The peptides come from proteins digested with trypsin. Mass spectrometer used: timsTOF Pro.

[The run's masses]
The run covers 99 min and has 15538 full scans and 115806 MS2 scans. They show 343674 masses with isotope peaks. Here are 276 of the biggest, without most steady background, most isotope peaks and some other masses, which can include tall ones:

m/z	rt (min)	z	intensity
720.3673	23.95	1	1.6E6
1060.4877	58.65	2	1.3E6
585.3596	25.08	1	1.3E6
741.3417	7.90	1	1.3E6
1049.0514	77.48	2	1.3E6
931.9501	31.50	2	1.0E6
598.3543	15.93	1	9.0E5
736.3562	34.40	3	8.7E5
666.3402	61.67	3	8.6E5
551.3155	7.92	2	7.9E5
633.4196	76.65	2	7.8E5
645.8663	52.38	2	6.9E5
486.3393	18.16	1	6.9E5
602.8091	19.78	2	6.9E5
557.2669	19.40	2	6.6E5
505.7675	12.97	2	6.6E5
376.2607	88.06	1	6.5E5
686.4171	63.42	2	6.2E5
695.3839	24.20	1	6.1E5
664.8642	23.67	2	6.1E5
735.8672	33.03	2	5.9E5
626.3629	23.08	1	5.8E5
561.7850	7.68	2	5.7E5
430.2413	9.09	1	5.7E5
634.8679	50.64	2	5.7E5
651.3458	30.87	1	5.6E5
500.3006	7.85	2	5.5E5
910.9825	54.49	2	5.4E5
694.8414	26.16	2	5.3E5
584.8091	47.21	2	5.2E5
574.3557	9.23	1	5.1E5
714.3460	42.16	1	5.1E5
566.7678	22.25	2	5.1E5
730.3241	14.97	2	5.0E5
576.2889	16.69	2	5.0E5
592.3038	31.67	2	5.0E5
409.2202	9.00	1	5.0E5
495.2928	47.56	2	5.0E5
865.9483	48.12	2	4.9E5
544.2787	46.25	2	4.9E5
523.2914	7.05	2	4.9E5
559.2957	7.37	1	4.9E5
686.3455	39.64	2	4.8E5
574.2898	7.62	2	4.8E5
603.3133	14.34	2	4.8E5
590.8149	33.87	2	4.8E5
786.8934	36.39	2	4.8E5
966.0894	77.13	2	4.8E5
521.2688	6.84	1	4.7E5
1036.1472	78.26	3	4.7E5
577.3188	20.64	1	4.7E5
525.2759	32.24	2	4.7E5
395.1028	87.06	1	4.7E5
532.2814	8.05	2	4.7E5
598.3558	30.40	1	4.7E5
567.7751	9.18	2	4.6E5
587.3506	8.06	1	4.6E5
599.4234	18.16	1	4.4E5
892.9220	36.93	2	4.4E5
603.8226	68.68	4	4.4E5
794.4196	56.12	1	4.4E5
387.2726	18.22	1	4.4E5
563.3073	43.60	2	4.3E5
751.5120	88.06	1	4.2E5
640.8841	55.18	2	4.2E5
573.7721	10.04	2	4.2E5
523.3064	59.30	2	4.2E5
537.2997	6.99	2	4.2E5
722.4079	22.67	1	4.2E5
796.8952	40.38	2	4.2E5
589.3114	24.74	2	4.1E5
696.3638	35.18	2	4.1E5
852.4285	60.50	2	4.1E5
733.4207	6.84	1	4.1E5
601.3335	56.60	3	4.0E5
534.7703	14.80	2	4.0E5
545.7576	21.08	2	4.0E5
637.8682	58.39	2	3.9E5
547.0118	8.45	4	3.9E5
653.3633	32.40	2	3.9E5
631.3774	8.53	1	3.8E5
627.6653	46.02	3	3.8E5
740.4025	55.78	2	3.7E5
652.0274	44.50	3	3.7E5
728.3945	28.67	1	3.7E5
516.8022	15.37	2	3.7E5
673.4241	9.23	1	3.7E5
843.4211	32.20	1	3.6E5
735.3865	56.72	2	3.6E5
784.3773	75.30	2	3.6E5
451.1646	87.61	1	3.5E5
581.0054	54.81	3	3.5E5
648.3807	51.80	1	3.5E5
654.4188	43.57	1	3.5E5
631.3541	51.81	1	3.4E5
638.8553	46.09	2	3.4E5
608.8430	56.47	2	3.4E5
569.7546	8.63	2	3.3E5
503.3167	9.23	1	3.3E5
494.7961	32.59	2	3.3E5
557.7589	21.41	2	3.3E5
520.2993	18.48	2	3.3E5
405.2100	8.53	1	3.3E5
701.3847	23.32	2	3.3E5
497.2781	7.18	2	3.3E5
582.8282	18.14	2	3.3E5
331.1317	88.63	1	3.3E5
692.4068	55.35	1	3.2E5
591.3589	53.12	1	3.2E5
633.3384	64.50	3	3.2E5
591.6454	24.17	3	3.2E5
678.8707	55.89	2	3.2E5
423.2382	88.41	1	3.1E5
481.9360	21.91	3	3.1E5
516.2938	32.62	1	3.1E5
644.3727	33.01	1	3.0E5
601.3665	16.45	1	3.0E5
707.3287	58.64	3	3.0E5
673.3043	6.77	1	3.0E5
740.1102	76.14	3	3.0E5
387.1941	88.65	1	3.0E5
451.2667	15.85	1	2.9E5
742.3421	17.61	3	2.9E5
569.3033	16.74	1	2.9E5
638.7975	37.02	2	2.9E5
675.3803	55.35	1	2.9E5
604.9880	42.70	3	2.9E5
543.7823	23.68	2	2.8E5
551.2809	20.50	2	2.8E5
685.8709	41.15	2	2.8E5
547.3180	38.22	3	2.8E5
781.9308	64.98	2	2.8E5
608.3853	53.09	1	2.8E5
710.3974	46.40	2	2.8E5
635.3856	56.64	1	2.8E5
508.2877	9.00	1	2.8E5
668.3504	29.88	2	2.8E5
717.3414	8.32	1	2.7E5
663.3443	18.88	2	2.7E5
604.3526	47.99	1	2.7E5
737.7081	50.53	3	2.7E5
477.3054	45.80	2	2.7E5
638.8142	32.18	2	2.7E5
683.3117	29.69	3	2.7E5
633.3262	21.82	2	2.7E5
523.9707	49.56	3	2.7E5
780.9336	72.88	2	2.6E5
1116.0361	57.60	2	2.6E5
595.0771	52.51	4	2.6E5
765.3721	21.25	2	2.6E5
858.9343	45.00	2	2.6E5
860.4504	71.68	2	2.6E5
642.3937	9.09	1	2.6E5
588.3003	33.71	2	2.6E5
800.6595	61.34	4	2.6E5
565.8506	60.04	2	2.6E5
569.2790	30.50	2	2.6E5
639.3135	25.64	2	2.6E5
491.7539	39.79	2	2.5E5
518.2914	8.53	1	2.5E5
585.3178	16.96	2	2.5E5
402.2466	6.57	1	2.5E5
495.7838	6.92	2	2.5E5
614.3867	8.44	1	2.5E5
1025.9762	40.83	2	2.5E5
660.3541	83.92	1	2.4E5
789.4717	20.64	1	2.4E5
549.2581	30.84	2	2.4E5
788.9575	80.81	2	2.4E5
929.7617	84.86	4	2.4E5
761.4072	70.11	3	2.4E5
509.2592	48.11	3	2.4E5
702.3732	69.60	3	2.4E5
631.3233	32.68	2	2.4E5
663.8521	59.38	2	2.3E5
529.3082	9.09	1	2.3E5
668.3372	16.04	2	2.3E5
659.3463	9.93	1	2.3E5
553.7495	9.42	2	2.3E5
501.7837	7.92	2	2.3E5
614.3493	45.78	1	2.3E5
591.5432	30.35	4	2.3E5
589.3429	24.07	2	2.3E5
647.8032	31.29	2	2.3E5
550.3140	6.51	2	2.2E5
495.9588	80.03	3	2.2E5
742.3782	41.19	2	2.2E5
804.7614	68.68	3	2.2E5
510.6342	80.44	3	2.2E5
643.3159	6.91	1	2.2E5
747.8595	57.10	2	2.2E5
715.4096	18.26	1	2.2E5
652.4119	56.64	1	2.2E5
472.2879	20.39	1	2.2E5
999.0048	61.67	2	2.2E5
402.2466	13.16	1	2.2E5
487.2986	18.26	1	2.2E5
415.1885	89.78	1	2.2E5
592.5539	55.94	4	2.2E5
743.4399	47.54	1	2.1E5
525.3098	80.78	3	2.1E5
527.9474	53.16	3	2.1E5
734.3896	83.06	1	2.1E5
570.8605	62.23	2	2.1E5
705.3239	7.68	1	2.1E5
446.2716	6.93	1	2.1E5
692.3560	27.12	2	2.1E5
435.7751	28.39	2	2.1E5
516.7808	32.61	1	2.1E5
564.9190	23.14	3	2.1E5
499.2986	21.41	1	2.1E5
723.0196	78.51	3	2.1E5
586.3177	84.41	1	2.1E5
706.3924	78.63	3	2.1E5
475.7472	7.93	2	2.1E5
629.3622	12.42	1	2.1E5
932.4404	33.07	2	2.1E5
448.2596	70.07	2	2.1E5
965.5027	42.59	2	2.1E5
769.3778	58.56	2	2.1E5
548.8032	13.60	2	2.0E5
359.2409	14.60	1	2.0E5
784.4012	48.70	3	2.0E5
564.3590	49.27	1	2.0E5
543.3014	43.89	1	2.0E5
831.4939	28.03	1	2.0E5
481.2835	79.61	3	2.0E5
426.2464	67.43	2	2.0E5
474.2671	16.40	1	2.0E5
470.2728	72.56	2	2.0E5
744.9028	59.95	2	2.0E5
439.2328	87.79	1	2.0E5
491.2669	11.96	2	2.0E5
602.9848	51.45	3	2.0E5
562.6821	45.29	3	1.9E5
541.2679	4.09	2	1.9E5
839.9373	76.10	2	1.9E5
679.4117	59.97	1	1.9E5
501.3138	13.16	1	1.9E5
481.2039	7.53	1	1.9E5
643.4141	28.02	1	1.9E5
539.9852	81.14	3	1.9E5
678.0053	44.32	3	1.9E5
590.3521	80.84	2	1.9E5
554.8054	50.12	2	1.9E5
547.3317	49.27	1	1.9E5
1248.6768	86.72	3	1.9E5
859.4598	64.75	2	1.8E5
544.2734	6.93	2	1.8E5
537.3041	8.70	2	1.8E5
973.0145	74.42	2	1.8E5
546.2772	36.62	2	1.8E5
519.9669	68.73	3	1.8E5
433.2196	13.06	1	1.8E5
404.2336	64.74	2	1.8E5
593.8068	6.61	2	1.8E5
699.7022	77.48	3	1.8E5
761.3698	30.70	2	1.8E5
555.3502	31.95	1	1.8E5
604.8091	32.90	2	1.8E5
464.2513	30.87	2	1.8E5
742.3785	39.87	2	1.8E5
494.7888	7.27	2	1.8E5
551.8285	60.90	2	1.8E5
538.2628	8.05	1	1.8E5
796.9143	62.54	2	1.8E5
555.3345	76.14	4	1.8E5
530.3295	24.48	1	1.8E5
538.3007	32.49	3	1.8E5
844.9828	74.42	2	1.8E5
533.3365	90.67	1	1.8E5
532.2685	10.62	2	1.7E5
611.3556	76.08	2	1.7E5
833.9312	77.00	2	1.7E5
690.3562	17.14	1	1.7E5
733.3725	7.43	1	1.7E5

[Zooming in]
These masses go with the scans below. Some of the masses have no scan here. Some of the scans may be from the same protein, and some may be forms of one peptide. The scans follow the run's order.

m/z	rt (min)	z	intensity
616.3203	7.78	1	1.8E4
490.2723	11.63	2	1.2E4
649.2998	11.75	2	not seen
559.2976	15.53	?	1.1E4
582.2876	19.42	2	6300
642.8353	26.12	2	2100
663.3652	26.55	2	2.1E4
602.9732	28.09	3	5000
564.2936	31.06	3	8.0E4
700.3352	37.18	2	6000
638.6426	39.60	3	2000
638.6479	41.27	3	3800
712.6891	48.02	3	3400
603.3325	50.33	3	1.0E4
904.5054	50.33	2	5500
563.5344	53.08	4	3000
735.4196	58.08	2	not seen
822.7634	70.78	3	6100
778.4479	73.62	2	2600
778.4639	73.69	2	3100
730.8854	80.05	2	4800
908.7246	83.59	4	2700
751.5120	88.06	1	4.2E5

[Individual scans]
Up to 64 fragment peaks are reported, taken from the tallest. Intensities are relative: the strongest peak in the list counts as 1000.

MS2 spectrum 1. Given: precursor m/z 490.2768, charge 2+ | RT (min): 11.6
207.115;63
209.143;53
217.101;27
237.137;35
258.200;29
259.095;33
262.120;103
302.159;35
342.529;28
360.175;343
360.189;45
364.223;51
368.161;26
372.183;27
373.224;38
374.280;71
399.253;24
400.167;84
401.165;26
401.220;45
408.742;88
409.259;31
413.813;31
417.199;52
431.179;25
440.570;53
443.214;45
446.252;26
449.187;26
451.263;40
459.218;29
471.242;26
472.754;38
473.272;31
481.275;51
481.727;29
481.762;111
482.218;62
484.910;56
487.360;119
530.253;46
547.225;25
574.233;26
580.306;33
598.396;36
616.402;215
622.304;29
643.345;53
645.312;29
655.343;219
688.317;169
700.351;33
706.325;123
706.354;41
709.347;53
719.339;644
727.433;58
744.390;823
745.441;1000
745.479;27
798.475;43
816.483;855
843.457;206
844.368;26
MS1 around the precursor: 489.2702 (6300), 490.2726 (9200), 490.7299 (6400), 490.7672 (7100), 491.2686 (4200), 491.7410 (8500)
Proposed sequence: YAEELVKK
Estimated probability: 0.99
Other possibilities: none
Interpreted peaks: a2 = 207.115, b2-H2O = 217.101, y6-H2O²⁺ = 364.223, y6²⁺ = 373.224, y3 = 374.280, y7²⁺ = 408.742, internal-AEEL = 443.214, internal-EELV = 471.242, parent-H2O²⁺ = 481.275, parent-NH3²⁺ = 481.762, y4 = 487.360, y5-H2O = 598.396, y5 = 616.402, y6-H2O = 727.433, y6 = 745.441, y7-H2O = 798.475, y7 = 816.483

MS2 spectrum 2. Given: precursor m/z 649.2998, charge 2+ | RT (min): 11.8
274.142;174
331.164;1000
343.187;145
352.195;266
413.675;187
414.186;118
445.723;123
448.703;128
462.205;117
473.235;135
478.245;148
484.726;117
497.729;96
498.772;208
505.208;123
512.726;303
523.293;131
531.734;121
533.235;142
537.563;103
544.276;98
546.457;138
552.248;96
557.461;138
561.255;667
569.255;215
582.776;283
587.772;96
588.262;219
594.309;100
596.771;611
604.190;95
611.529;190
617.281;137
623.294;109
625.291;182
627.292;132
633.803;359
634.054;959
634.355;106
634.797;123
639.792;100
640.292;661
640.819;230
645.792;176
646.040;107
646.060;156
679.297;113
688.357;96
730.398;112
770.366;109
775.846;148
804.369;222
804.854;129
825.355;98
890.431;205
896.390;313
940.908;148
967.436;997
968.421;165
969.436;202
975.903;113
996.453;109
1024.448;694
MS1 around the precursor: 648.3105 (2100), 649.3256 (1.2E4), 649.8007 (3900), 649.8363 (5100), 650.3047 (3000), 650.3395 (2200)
Proposed sequence: TLHPDNM(+15.99)AAGPAS
Estimated probability: 0.90
Other possibilities: TLHP(+15.99)DNMAAGPAS (0.05)
Same sequence; the site is what is uncertain.
Interpreted peaks, assuming the first: y3 = 274.142, y4 = 331.164, b3 = 352.195, b8²⁺ = 448.703, y6 = 473.235, b10²⁺ = 512.726, b11-H2O²⁺ = 552.248, b11²⁺ = 561.255, b12-H2O²⁺ = 587.772, b12-NH3²⁺ = 588.262, b12²⁺ = 596.771, parent-H2O²⁺ = 640.292, b7 = 825.355, b8 = 896.390, b9 = 967.436, a10 = 996.453, b10 = 1024.448

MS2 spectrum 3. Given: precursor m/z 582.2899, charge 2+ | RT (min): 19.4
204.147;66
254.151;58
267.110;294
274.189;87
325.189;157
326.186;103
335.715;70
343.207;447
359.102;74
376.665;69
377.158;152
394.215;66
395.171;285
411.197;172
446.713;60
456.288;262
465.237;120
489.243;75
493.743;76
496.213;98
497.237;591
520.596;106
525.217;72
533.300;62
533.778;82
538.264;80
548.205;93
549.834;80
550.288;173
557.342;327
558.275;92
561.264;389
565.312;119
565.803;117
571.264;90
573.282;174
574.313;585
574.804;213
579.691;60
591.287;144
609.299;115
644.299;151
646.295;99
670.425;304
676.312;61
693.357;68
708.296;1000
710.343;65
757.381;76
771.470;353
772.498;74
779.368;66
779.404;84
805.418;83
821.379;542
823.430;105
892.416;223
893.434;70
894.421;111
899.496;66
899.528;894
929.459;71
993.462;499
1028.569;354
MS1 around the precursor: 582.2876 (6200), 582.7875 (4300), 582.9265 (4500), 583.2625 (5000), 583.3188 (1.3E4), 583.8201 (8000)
Proposed sequence: AVTAIM(+15.99)GDDVR
Estimated probability: 0.99
Other possibilities: none
Interpreted peaks: b3-H2O = 254.151, y2 = 274.189, b4-H2O = 325.189, y7²⁺ = 411.197, y8²⁺ = 446.713, b5 = 456.288, y9-CH4SO²⁺ = 465.237, y9²⁺ = 497.237, y10-NH3²⁺ = 538.264, parent-CH4SO²⁺ = 550.288, y5 = 561.264, parent-H2O²⁺ = 573.282, y6-CH4SO = 644.299, y6 = 708.296, y7-CH4SO = 757.381, y7 = 821.379, y8 = 892.416, y9 = 993.462

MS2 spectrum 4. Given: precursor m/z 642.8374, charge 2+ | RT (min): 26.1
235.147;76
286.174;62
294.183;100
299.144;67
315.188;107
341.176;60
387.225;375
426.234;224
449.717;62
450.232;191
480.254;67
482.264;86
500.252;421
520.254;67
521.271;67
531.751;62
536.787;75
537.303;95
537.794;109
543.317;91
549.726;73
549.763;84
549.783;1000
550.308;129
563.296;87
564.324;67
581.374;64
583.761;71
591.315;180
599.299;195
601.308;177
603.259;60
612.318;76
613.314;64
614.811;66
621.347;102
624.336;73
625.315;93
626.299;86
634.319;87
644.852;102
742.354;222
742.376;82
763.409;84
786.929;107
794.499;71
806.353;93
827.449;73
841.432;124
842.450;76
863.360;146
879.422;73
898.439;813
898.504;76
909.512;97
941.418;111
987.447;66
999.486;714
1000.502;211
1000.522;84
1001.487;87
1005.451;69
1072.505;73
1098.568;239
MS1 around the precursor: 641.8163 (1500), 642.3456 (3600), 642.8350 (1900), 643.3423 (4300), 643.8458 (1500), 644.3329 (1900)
Proposed sequence: SVVTGVEM(+31.99)FRK
Estimated probability: 0.85
Other possibilities: another sequence or form (0.15)
Interpreted peaks: b3 = 286.174, b4 = 387.225, b5-H2O = 426.234, y8²⁺ = 500.252, b6 = 543.317, y9²⁺ = 549.783, y4 = 613.314, parent-NH3²⁺ = 634.319, y5 = 742.354, y6 = 841.432, y7 = 898.439, y8 = 999.486, y9 = 1098.568

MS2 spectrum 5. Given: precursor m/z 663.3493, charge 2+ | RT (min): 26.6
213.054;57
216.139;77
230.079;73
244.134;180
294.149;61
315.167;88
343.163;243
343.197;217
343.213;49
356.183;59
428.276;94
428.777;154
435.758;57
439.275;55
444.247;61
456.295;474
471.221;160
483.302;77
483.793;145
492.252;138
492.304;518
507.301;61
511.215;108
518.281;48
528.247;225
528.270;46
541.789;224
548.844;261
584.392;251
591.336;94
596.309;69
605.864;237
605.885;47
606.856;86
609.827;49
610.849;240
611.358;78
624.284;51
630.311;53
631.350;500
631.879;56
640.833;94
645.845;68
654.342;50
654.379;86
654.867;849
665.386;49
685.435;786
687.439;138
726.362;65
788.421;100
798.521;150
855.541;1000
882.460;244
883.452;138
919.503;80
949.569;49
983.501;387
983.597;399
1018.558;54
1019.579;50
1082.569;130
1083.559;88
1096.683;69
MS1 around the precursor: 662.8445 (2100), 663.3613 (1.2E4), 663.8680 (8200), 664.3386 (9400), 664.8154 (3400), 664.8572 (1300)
Proposed sequence: (+57.02)-SVVTGVEM(+15.99)FRK
Estimated probability: 0.30
Other possibilities: another sequence or form (0.70)
Interpreted peaks: b3 = 343.197, b4 = 444.247, y8²⁺ = 492.252, y9²⁺ = 541.789, parent-CH4SO²⁺ = 631.350, parent-H2O²⁺ = 654.342, y5 = 726.362, y7 = 882.460, y8-CH4SO = 919.503, y8 = 983.501, y9 = 1082.569

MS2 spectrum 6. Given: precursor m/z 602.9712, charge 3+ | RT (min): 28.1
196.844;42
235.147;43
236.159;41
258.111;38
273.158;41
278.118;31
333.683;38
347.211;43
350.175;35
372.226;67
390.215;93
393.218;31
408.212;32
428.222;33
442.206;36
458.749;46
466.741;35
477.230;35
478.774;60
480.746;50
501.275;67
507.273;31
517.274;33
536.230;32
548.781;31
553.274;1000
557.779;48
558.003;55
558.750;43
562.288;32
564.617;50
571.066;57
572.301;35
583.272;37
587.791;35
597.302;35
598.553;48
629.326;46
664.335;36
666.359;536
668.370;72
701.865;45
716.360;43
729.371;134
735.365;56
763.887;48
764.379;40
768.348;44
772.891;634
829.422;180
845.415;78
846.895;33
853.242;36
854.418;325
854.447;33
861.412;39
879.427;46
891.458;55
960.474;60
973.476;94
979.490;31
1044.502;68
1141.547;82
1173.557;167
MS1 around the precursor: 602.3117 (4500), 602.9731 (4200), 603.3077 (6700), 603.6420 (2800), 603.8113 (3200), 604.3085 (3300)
Proposed sequence: VYSGKVEAGSYIYNTR
Estimated probability: 0.99
Other possibilities: none
Interpreted peaks: a2 = 235.147, internal-EAG = 258.111, internal-SGK = 273.158, y5²⁺ = 333.683, b3 = 350.175, internal-SGKV = 372.226, y3 = 390.215, b10-H2O²⁺ = 480.746, b5-H2O = 517.274, y4 = 553.274, parent-NH3³⁺ = 597.302, y5 = 666.359, y13²⁺ = 729.371, y14-H2O²⁺ = 763.887, y14-NH3²⁺ = 764.379, y14²⁺ = 772.891, y6 = 829.422, y15-H2O²⁺ = 845.415, y15²⁺ = 854.418, b9 = 891.458, b10-H2O = 960.474, y8 = 973.476, y9 = 1044.502, b11 = 1141.547, y10 = 1173.557

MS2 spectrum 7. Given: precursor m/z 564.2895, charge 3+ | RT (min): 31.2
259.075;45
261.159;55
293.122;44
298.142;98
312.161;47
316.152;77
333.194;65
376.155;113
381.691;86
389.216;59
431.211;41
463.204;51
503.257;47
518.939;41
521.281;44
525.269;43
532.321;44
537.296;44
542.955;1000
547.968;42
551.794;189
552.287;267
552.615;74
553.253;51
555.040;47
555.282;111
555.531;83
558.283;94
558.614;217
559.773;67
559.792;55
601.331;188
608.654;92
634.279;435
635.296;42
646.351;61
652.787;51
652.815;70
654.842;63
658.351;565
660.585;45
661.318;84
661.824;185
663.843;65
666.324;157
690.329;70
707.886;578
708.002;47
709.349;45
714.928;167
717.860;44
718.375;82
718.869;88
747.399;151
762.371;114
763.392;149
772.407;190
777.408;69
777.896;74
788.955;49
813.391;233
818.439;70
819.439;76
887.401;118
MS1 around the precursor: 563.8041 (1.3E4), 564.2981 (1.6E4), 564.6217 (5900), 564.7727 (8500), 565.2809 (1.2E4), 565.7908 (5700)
Proposed sequence: M(+15.99)EVNVLNIKGEDTGR
Estimated probability: 0.99
Other possibilities: none
Interpreted peaks: b2-H2O = 259.075, b3 = 376.155, y7²⁺ = 381.691, b5-CH4SO = 525.269, parent-CH4SO³⁺ = 542.955, y10²⁺ = 551.794, parent-H2O³⁺ = 558.283, parent-NH3³⁺ = 558.614, y11²⁺ = 601.331, y6 = 634.279, y12²⁺ = 658.351, y13²⁺ = 707.886, y7 = 762.371, y14²⁺ = 772.407

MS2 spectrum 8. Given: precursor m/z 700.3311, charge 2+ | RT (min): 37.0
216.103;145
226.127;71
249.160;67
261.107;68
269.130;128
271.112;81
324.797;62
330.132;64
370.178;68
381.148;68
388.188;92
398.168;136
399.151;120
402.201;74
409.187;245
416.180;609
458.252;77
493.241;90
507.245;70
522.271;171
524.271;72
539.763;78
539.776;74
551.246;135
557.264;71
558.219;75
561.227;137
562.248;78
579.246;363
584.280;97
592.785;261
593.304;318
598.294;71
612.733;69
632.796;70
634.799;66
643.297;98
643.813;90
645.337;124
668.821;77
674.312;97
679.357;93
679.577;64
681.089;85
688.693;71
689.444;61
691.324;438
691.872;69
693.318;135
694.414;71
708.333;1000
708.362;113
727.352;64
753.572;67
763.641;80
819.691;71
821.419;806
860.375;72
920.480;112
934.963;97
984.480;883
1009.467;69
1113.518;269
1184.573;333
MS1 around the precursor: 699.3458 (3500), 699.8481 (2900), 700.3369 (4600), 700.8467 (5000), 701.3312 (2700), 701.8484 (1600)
Proposed sequence: NTAEYIDAIM(+15.99)SR
Estimated probability: 0.99
Other possibilities: none
Interpreted peaks: b4-H2O = 398.168, b4-NH3 = 399.151, y7-H2O²⁺ = 402.201, y3 = 409.187, b4 = 416.180, y4 = 522.271, a5 = 551.246, y9²⁺ = 557.264, b5-H2O = 561.227, b5 = 579.246, y10-NH3²⁺ = 584.280, y10²⁺ = 592.785, y5 = 593.304, y11-NH3²⁺ = 634.799, y11²⁺ = 643.297, b6-H2O = 674.312, parent-H2O²⁺ = 691.324, y6 = 708.333, y7 = 821.419, b8-H2O = 860.375, y8-CH4SO = 920.480, y8 = 984.480, y9 = 1113.518, y10 = 1184.573

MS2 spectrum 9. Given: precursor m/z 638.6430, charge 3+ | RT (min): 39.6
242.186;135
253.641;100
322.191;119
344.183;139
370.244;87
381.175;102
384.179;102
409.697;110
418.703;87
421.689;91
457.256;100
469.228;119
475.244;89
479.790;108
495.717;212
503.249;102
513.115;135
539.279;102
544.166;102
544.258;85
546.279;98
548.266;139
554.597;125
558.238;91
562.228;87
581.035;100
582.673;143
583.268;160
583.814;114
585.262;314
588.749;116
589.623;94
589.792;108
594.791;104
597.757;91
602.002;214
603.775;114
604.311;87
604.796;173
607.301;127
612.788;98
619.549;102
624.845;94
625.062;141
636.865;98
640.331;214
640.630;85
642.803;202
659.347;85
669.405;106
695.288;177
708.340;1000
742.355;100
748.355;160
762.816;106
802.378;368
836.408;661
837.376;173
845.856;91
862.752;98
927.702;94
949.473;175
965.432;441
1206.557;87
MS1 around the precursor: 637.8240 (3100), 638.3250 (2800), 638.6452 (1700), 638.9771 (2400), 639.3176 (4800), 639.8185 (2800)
Proposed sequence: IKQDW(+15.99)DYLQASNNFR
Estimated probability: 0.70
Other possibilities: another sequence or form (0.30)
Interpreted peaks: b2 = 242.186, y2 = 322.191, b5²⁺ = 344.183, b3 = 370.244, y7-H2O²⁺ = 409.697, y7²⁺ = 418.703, y8²⁺ = 475.244, y9-NH3²⁺ = 548.266, b9-H2O²⁺ = 594.791, y6 = 708.340, b6 = 802.378, y7 = 836.408, y8 = 949.473, b7 = 965.432, b9 = 1206.557

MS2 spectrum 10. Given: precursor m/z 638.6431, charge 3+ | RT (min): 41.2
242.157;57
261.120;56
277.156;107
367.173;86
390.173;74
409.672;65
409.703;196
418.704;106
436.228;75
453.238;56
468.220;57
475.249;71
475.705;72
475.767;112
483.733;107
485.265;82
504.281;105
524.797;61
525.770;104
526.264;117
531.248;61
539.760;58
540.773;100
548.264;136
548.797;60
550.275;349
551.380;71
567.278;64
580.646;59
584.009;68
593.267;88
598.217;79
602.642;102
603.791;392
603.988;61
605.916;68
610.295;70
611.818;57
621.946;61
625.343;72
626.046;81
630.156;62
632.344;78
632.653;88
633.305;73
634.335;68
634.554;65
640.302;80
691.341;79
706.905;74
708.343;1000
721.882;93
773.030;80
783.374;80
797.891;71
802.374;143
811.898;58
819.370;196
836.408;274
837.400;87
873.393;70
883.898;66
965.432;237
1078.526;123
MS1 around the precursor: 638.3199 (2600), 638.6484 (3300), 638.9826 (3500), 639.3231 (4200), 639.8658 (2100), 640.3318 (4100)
Proposed sequence: IKQDW(+15.99)DYLQASNNFR
Estimated probability: 0.70
Other possibilities: another sequence or form (0.30)
Interpreted peaks: internal-YL = 277.156, y7-H2O²⁺ = 409.703, y7²⁺ = 418.704, y3 = 436.228, y8²⁺ = 475.249, b4 = 485.265, b8-NH3²⁺ = 531.248, b8²⁺ = 539.760, y9-NH3²⁺ = 548.264, y4 = 550.275, b9²⁺ = 603.791, y6 = 708.343, b6 = 802.374, y7-NH3 = 819.370, y7 = 836.408, b7 = 965.432, b8 = 1078.526

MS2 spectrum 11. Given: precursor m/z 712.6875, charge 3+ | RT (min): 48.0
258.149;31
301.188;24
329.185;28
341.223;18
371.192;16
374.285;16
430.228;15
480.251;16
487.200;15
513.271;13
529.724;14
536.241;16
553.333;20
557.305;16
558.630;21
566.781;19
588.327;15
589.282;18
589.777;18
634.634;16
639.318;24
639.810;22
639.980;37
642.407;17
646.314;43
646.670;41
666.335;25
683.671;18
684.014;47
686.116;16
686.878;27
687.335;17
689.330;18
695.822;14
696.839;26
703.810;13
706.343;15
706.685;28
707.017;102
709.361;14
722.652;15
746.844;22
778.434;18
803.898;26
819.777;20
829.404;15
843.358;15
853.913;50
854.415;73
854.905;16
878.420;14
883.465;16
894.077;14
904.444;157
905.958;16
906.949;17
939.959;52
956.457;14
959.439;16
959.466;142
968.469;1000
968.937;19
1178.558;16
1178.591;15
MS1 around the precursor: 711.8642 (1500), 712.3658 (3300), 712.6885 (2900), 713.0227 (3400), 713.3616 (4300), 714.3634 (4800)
Proposed sequence: SIGATTLDEYQKYFEKDK
Estimated probability: 0.90
Other possibilities: none
Interpreted peaks: b3 = 258.149, a4 = 301.188, b4 = 329.185, b5 = 430.228, b6-H2O = 513.271, y5 = 666.335, y17³⁺ = 683.671, y10²⁺ = 689.330, parent-H2O³⁺ = 706.685, parent-NH3³⁺ = 707.017, y11²⁺ = 746.844, y6 = 829.404, y13²⁺ = 853.913, y13²⁺ iso1 = 854.415, y14²⁺ = 904.444, y15²⁺ = 939.959, y16-H2O²⁺ = 959.466, y16²⁺ = 968.469

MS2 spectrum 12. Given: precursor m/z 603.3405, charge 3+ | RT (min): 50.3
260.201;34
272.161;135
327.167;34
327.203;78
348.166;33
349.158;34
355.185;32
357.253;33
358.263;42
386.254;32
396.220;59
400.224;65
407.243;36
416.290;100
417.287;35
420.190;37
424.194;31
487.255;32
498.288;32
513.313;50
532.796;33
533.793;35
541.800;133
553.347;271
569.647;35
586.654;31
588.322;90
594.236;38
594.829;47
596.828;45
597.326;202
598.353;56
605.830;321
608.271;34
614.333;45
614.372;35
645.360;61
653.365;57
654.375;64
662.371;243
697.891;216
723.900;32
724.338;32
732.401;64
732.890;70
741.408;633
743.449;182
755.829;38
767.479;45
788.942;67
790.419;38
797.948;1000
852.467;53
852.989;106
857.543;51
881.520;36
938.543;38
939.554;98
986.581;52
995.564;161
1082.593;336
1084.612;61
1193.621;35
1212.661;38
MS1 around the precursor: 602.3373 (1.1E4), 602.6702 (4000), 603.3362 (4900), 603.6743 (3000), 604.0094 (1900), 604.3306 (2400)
Proposed sequence: NVISALQSGGNTIHGVLK
Estimated probability: 0.99
Other possibilities: none
Interpreted peaks: y2 = 260.201, internal-ISA = 272.161, b3 = 327.203, b4-H2O = 396.220, internal-IHGV = 407.243, y4 = 416.290, y10²⁺ = 498.288, y11-H2O²⁺ = 532.796, y11²⁺ = 541.800, y5 = 553.347, y12-H2O²⁺ = 596.828, b6 = 598.353, y12²⁺ = 605.830, y13-H2O²⁺ = 653.365, y13²⁺ = 662.371, y14²⁺ = 697.891, y15-H2O²⁺ = 732.401, y15-NH3²⁺ = 732.890, y15²⁺ = 741.408, y7 = 767.479, y16-H2O²⁺ = 788.942, y16²⁺ = 797.948, b9-H2O = 852.467, y8 = 881.520, y9 = 938.543, y10 = 995.564, y11 = 1082.593, y12-NH3 = 1193.621

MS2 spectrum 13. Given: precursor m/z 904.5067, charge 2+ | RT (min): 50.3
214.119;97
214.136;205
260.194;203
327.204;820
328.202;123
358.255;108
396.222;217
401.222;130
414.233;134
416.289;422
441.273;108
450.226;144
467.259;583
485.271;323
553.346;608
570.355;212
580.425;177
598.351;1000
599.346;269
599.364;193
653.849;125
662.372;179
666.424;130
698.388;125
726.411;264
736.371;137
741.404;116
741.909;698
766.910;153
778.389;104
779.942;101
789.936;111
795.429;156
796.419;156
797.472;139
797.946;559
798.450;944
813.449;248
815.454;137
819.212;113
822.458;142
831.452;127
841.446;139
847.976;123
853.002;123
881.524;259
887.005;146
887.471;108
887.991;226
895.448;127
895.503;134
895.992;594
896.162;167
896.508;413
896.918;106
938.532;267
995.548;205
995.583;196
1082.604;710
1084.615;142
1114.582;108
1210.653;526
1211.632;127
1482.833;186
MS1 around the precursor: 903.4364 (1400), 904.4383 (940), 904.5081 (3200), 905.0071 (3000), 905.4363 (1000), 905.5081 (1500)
The same neutral mass as scan 12, at another charge and at about the same time. The peaks in common include that scan's y5, y8, y9, y10, y11, y13²⁺, y15²⁺ and y16²⁺.
Proposed sequence: NVISALQSGGNTIHGVLK
Estimated probability: 0.99
Other possibilities: none
Interpreted peaks: b2 = 214.119, y2 = 260.194, b3 = 327.204, b4-H2O = 396.222, b4 = 414.233, y4 = 416.289, b5-H2O = 467.259, b5 = 485.271, y5 = 553.346, b6 = 598.351, y13-NH3²⁺ = 653.849, y13²⁺ = 662.372, y6 = 666.424, b7 = 726.411, y15²⁺ = 741.404, b8-H2O = 795.429, b8-NH3 = 796.419, y16²⁺ = 797.946, y16²⁺ iso1 = 798.450, b8 = 813.449, b17-H2O²⁺ = 822.458, b17²⁺ = 831.452, y8 = 881.524, parent-H2O²⁺ = 895.503, parent-NH3²⁺ = 895.992, y9 = 938.532, y10 = 995.548, y11 = 1082.604, y12 = 1210.653

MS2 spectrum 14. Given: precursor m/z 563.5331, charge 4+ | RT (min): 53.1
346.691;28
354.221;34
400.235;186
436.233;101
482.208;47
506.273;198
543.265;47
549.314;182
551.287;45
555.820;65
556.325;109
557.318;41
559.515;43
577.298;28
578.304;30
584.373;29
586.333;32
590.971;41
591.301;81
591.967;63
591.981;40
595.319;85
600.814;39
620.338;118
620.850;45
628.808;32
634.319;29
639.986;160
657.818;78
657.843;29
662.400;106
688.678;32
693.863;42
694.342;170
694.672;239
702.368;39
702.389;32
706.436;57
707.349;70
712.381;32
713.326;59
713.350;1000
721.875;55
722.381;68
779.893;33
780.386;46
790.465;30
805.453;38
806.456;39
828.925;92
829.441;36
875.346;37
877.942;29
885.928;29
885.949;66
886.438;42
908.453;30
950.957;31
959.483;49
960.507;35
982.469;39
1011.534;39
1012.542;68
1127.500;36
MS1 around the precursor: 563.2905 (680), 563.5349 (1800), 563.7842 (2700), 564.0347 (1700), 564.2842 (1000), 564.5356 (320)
Proposed sequence: IGYFNVDKDSTPEHLVFNR
Estimated probability: 0.98
Other possibilities: none
Interpreted peaks: y3 = 436.233, internal-GYFN = 482.208, y8²⁺ = 506.273, y15³⁺ = 590.971, y10-H2O²⁺ = 591.301, y16³⁺ = 639.986, y11²⁺ = 657.818, y17³⁺ = 694.342, y17³⁺ iso1 = 694.672, y18³⁺ = 713.350, y12²⁺ = 721.875, y12²⁺ iso1 = 722.381, y14²⁺ = 828.925, y15²⁺ = 885.949, b16²⁺ = 908.453, y16-NH3²⁺ = 950.957, y16²⁺ = 959.483, y8 = 1011.534

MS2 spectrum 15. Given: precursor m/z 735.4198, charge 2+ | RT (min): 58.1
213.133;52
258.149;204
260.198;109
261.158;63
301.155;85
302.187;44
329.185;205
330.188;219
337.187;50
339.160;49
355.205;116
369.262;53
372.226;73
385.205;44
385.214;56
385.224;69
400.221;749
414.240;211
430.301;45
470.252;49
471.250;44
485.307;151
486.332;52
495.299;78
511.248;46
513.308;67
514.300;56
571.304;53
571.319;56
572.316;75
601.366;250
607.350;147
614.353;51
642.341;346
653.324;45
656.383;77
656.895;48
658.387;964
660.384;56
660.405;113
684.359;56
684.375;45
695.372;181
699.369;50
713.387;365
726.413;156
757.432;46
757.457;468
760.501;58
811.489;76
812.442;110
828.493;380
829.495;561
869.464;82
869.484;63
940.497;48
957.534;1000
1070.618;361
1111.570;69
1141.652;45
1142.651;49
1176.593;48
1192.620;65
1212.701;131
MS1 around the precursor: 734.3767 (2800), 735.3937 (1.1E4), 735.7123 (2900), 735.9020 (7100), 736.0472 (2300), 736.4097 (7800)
Proposed sequence: SAVAAIEAVGGNAVKL
Estimated probability: 0.99
Other possibilities: none
Interpreted peaks: b3 = 258.149, y2 = 260.198, b4 = 329.185, a5 = 372.226, internal-AAIE = 385.205, b5 = 400.221, y4 = 430.301, a6 = 485.307, b6-H2O = 495.299, b6 = 513.308, y6 = 601.366, a7 = 614.353, b7 = 642.341, y14²⁺ = 656.383, y7 = 658.387, b8-H2O = 695.372, b8 = 713.387, parent-H2O²⁺ = 726.413, y8 = 757.457, b9 = 812.442, y9 = 828.493, b10 = 869.464, y10-NH3 = 940.497, y10 = 957.534, y11 = 1070.618, b13 = 1111.570, y12 = 1141.652, y12 iso1 = 1142.651, b14-H2O = 1192.620, y13 = 1212.701

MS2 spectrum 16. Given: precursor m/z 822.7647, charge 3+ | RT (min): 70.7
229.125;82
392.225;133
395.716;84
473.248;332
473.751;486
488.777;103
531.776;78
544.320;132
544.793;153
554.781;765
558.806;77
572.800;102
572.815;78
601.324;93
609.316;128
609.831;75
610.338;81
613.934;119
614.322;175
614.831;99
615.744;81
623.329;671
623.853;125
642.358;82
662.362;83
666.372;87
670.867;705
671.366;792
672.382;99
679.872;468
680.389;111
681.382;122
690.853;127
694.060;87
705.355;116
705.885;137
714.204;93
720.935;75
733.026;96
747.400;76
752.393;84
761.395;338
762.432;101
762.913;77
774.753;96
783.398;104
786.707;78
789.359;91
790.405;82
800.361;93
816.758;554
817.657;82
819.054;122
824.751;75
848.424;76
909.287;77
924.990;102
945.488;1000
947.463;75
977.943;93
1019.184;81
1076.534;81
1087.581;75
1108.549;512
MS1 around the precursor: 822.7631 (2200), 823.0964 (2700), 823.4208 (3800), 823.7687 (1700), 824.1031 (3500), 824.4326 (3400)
Proposed sequence: KLN(+0.98)GIDFLGQGTIYPDIVESGTK
Estimated probability: 0.45
Other possibilities: KLNGIDFLGQ(+0.98)GTIYPDIVESGTK (0.15); another sequence or form (0.40)
Same sequence; the site is what is uncertain.
Interpreted peaks, assuming the first: y9²⁺ = 473.248, y10²⁺ = 554.781, b11²⁺ = 572.800, b12-H2O²⁺ = 614.322, b12²⁺ = 623.329, b6 = 642.358, b13-H2O²⁺ = 670.867, b13-NH3²⁺ = 671.366, b13²⁺ = 679.872, b14-H2O²⁺ = 752.393, b14²⁺ = 761.395, parent-H2O³⁺ = 816.758, y8 = 848.424, y9 = 945.488, b10 = 1087.581, y10 = 1108.549

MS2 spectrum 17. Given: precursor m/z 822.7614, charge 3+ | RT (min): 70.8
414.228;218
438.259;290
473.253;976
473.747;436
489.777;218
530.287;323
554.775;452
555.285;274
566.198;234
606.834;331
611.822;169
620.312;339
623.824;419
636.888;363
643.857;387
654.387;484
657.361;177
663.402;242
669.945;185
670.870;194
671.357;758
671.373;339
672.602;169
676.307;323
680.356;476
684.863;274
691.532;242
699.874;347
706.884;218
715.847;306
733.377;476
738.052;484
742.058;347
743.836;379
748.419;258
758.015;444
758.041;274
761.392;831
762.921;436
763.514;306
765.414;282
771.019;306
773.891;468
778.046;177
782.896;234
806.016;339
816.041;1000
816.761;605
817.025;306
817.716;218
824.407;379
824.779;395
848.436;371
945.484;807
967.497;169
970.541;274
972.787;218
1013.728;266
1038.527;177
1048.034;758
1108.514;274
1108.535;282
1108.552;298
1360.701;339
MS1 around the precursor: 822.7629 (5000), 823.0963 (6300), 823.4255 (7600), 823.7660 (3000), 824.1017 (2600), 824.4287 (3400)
Proposed sequence: no confident match

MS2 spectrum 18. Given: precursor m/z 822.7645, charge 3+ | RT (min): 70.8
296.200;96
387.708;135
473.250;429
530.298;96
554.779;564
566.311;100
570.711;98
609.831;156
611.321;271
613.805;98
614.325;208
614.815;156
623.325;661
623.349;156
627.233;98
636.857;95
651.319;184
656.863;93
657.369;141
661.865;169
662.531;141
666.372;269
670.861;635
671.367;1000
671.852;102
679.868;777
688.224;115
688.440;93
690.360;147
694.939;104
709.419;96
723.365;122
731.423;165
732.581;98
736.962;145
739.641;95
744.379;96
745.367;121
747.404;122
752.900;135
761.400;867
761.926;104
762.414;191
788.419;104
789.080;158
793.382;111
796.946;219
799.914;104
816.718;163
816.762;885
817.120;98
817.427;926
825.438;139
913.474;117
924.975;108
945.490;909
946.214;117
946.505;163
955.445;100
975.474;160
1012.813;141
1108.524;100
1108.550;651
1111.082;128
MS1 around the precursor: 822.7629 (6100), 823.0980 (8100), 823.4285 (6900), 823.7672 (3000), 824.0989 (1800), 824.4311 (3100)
Proposed sequence: KLNGIDFLGQ(+0.98)GTIYPDIVESGTK
Estimated probability: 0.40
Other possibilities: KLN(+0.98)GIDFLGQGTIYPDIVESGTK (0.15); another sequence or form (0.45)
Same sequence; the site is what is uncertain.
Interpreted peaks, assuming the first: y9²⁺ = 473.250, y10²⁺ = 554.779, y11²⁺ = 611.321, b12-H2O²⁺ = 614.325, b12-NH3²⁺ = 614.815, b12²⁺ = 623.325, b6-H2O = 623.349, b13-H2O²⁺ = 670.861, b13-NH3²⁺ = 671.367, b13²⁺ = 679.868, y13²⁺ = 690.360, b14-NH3²⁺ = 752.900, b14²⁺ = 761.400, b7 = 788.419, parent-H2O³⁺ = 816.762, y17²⁺ = 913.474, y9 = 945.490, y10 = 1108.550

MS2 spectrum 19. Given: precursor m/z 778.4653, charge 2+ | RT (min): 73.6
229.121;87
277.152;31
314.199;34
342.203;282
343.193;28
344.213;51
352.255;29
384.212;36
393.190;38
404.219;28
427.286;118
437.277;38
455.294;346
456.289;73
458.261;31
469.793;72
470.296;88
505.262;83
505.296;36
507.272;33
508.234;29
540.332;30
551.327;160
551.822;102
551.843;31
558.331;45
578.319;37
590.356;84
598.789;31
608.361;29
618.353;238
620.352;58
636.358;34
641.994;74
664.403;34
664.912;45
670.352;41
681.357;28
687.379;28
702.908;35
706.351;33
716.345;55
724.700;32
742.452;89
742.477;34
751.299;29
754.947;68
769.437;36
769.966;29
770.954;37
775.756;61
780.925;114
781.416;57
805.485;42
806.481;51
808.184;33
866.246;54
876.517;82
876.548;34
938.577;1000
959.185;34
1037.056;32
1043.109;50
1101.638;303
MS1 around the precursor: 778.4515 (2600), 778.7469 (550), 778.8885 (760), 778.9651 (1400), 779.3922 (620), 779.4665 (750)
Proposed sequence: VELIYPVALNVGLR
Estimated probability: 0.85
Other possibilities: another sequence or form (0.15)
Interpreted peaks: b2 = 229.121, internal-IY = 277.152, b3 = 342.203, b4-H2O = 437.277, b4 = 455.294, y9²⁺ = 469.793, y10²⁺ = 551.327, y5 = 558.331, a5 = 590.356, b5 = 618.353, y12²⁺ = 664.403, y7 = 742.452, y9 = 938.577, y10 = 1101.638

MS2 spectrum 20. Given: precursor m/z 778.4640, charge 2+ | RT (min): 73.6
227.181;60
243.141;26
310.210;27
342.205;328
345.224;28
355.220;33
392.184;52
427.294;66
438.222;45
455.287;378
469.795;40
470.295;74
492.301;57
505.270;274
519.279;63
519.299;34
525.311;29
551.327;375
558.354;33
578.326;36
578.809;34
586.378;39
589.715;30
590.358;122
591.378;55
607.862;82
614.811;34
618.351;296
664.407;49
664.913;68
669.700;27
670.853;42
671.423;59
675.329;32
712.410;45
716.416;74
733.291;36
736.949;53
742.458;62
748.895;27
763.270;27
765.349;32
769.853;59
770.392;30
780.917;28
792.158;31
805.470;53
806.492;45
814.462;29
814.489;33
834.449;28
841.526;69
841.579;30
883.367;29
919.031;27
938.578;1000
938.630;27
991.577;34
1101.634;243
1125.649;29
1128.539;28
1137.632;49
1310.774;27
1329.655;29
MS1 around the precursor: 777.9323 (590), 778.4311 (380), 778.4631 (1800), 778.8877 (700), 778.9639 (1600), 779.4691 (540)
Same precursor as scan 19 and at about the same time. Shared peaks include scan 19's b4, b5, y7, y9, y9²⁺, y10, y10²⁺ and y12²⁺.
Proposed sequence: VELIYPVALNVGLR
Estimated probability: 0.99
Other possibilities: none
Interpreted peaks: b3 = 342.205, y3 = 345.224, a4 = 427.294, b4 = 455.287, y9²⁺ = 469.795, internal-ELIY = 519.279, y10²⁺ = 551.327, a5 = 590.358, y11²⁺ = 607.862, b5 = 618.351, y12²⁺ = 664.407, y12²⁺ iso1 = 664.913, y6 = 671.423, y7 = 742.458, b7 = 814.462, y8 = 841.526, y9 = 938.578, y10 = 1101.634, y12-NH3 = 1310.774

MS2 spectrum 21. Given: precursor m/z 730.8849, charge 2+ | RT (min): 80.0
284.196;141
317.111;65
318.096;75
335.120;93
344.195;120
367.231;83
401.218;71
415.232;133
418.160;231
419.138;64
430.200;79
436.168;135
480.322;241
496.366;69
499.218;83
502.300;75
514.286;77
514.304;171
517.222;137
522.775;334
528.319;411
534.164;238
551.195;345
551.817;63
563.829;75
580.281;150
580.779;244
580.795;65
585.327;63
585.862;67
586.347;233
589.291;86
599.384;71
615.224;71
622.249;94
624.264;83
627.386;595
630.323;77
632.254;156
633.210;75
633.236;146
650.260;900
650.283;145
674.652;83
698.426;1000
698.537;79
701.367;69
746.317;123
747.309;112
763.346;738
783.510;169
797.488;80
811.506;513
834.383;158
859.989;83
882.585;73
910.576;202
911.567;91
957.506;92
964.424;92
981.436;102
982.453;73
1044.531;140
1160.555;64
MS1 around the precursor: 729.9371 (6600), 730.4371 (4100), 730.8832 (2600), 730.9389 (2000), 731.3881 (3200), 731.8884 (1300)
Proposed sequence: LGIPVFAIVDTNSD
Estimated probability: 0.99
Other possibilities: none
Interpreted peaks: b3 = 284.196, y3-H2O = 317.111, y3-NH3 = 318.096, y3 = 335.120, internal-PVF = 344.195, internal-GIPV = 367.231, internal-PVFA = 415.232, y4-H2O = 418.160, y4-NH3 = 419.138, y4 = 436.168, b5 = 480.322, internal-PVFAI = 528.319, y5-NH3 = 534.164, y5 = 551.195, b6 = 627.386, y6-H2O = 632.254, y6-NH3 = 633.236, y6 = 650.260, b7 = 698.426, y7-NH3 = 746.317, y7 = 763.346, a8 = 783.510, b8 = 811.506, y8 = 834.383, a9 = 882.585, b9 = 910.576, y9-NH3 = 964.424, y11-NH3 = 1160.555

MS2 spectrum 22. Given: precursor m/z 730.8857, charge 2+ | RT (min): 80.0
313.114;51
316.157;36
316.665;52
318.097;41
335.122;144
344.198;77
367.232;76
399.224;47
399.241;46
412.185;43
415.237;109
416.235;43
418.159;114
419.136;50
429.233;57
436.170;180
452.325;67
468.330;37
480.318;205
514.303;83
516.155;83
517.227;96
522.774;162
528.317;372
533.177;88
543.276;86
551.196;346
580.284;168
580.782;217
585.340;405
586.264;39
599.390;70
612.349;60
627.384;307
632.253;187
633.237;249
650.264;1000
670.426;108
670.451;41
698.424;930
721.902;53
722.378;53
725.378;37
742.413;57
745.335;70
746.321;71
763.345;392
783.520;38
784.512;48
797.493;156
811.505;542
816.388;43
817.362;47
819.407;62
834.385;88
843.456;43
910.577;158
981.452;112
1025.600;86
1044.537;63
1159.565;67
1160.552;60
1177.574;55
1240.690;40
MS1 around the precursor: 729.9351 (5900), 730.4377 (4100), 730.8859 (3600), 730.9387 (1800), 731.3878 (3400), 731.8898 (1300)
Same precursor as scan 21 and at about the same time. Recurring here: that scan's b8, b9, y3, y4, y5, y6, y7 and y8.
Proposed sequence: LGIPVFAIVDTNSD
Estimated probability: 0.99
Other possibilities: none
Interpreted peaks: y3-NH3 = 318.097, y3 = 335.122, internal-PVF = 344.198, internal-GIPV = 367.232, internal-AIVD = 399.224, internal-PVFA = 415.237, y4-H2O = 418.159, y4-NH3 = 419.136, internal-IVDT = 429.233, y4 = 436.170, a5 = 452.325, b5 = 480.318, internal-PVFAI = 528.317, y5-H2O = 533.177, y5 = 551.196, a6 = 599.390, b6 = 627.384, y6-H2O = 632.253, y6-NH3 = 633.237, y6 = 650.264, a7 = 670.426, b7 = 698.424, parent-NH3²⁺ = 722.378, y7-H2O = 745.335, y7-NH3 = 746.321, y7 = 763.345, b8 = 811.505, y8-NH3 = 817.362, y8 = 834.385, b9 = 910.577, y9 = 981.452, b10 = 1025.600, y11-H2O = 1159.565, y11-NH3 = 1160.552, y11 = 1177.574, b12 = 1240.690

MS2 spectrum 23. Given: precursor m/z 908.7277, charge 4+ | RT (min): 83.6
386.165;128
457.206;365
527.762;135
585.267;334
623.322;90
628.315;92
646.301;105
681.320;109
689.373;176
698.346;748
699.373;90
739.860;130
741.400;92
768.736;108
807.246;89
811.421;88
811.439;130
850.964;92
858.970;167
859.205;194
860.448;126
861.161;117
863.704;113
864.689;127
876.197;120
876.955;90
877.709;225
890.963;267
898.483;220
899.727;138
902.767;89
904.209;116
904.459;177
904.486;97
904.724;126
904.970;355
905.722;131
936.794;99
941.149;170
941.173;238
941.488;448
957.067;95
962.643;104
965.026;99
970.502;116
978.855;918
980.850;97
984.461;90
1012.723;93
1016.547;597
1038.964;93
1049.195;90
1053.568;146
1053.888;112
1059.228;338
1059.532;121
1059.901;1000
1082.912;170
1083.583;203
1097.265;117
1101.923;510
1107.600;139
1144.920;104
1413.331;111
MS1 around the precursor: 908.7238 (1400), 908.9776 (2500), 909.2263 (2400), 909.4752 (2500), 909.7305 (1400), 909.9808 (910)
Proposed sequence: AGAEGAQIIENPILSNFKEGLSVLEYFISTHGAR
Estimated probability: 0.90
Other possibilities: none
Interpreted peaks: b5 = 386.165, b6 = 457.206, b7 = 585.267, y6 = 628.315, b8-NH3 = 681.320, b8 = 698.346, y7 = 741.400, b9 = 811.439, y33⁴⁺ = 890.963, parent-H2O⁴⁺ = 904.209, parent-NH3⁴⁺ = 904.459, y25³⁺ = 941.149, y25³⁺ iso1 = 941.488, y26³⁺ = 978.855, y27³⁺ = 1016.547, y28³⁺ = 1059.228, y29³⁺ = 1082.912, y30³⁺ = 1101.923, y31³⁺ = 1144.920

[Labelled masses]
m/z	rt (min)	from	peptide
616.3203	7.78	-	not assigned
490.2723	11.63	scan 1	YAEELVKK
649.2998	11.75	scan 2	TLHPDNM(+15.99)AAGPAS (site uncertain)
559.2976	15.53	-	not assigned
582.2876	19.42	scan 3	AVTAIM(+15.99)GDDVR
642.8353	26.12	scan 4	SVVTGVEM(+31.99)FRK
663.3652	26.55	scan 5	(+57.02)-SVVTGVEM(+15.99)FRK (only a guess)
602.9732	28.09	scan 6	VYSGKVEAGSYIYNTR
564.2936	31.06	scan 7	M(+15.99)EVNVLNIKGEDTGR
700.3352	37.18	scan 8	NTAEYIDAIM(+15.99)SR
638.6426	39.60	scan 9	IKQDW(+15.99)DYLQASNNFR (uncertain)
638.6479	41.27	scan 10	IKQDW(+15.99)DYLQASNNFR (uncertain)
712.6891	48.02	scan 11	SIGATTLDEYQKYFEKDK
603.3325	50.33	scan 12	NVISALQSGGNTIHGVLK
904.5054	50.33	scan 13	NVISALQSGGNTIHGVLK
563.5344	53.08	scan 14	IGYFNVDKDSTPEHLVFNR
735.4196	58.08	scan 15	SAVAAIEAVGGNAVKL
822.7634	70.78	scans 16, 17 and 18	KLN(+0.98)GIDFLGQGTIYPDIVESGTK (only a guess)
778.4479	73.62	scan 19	VELIYPVALNVGLR
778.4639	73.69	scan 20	VELIYPVALNVGLR
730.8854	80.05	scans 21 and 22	LGIPVFAIVDTNSD
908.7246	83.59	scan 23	AGAEGAQIIENPILSNFKEGLSVLEYFISTHGAR
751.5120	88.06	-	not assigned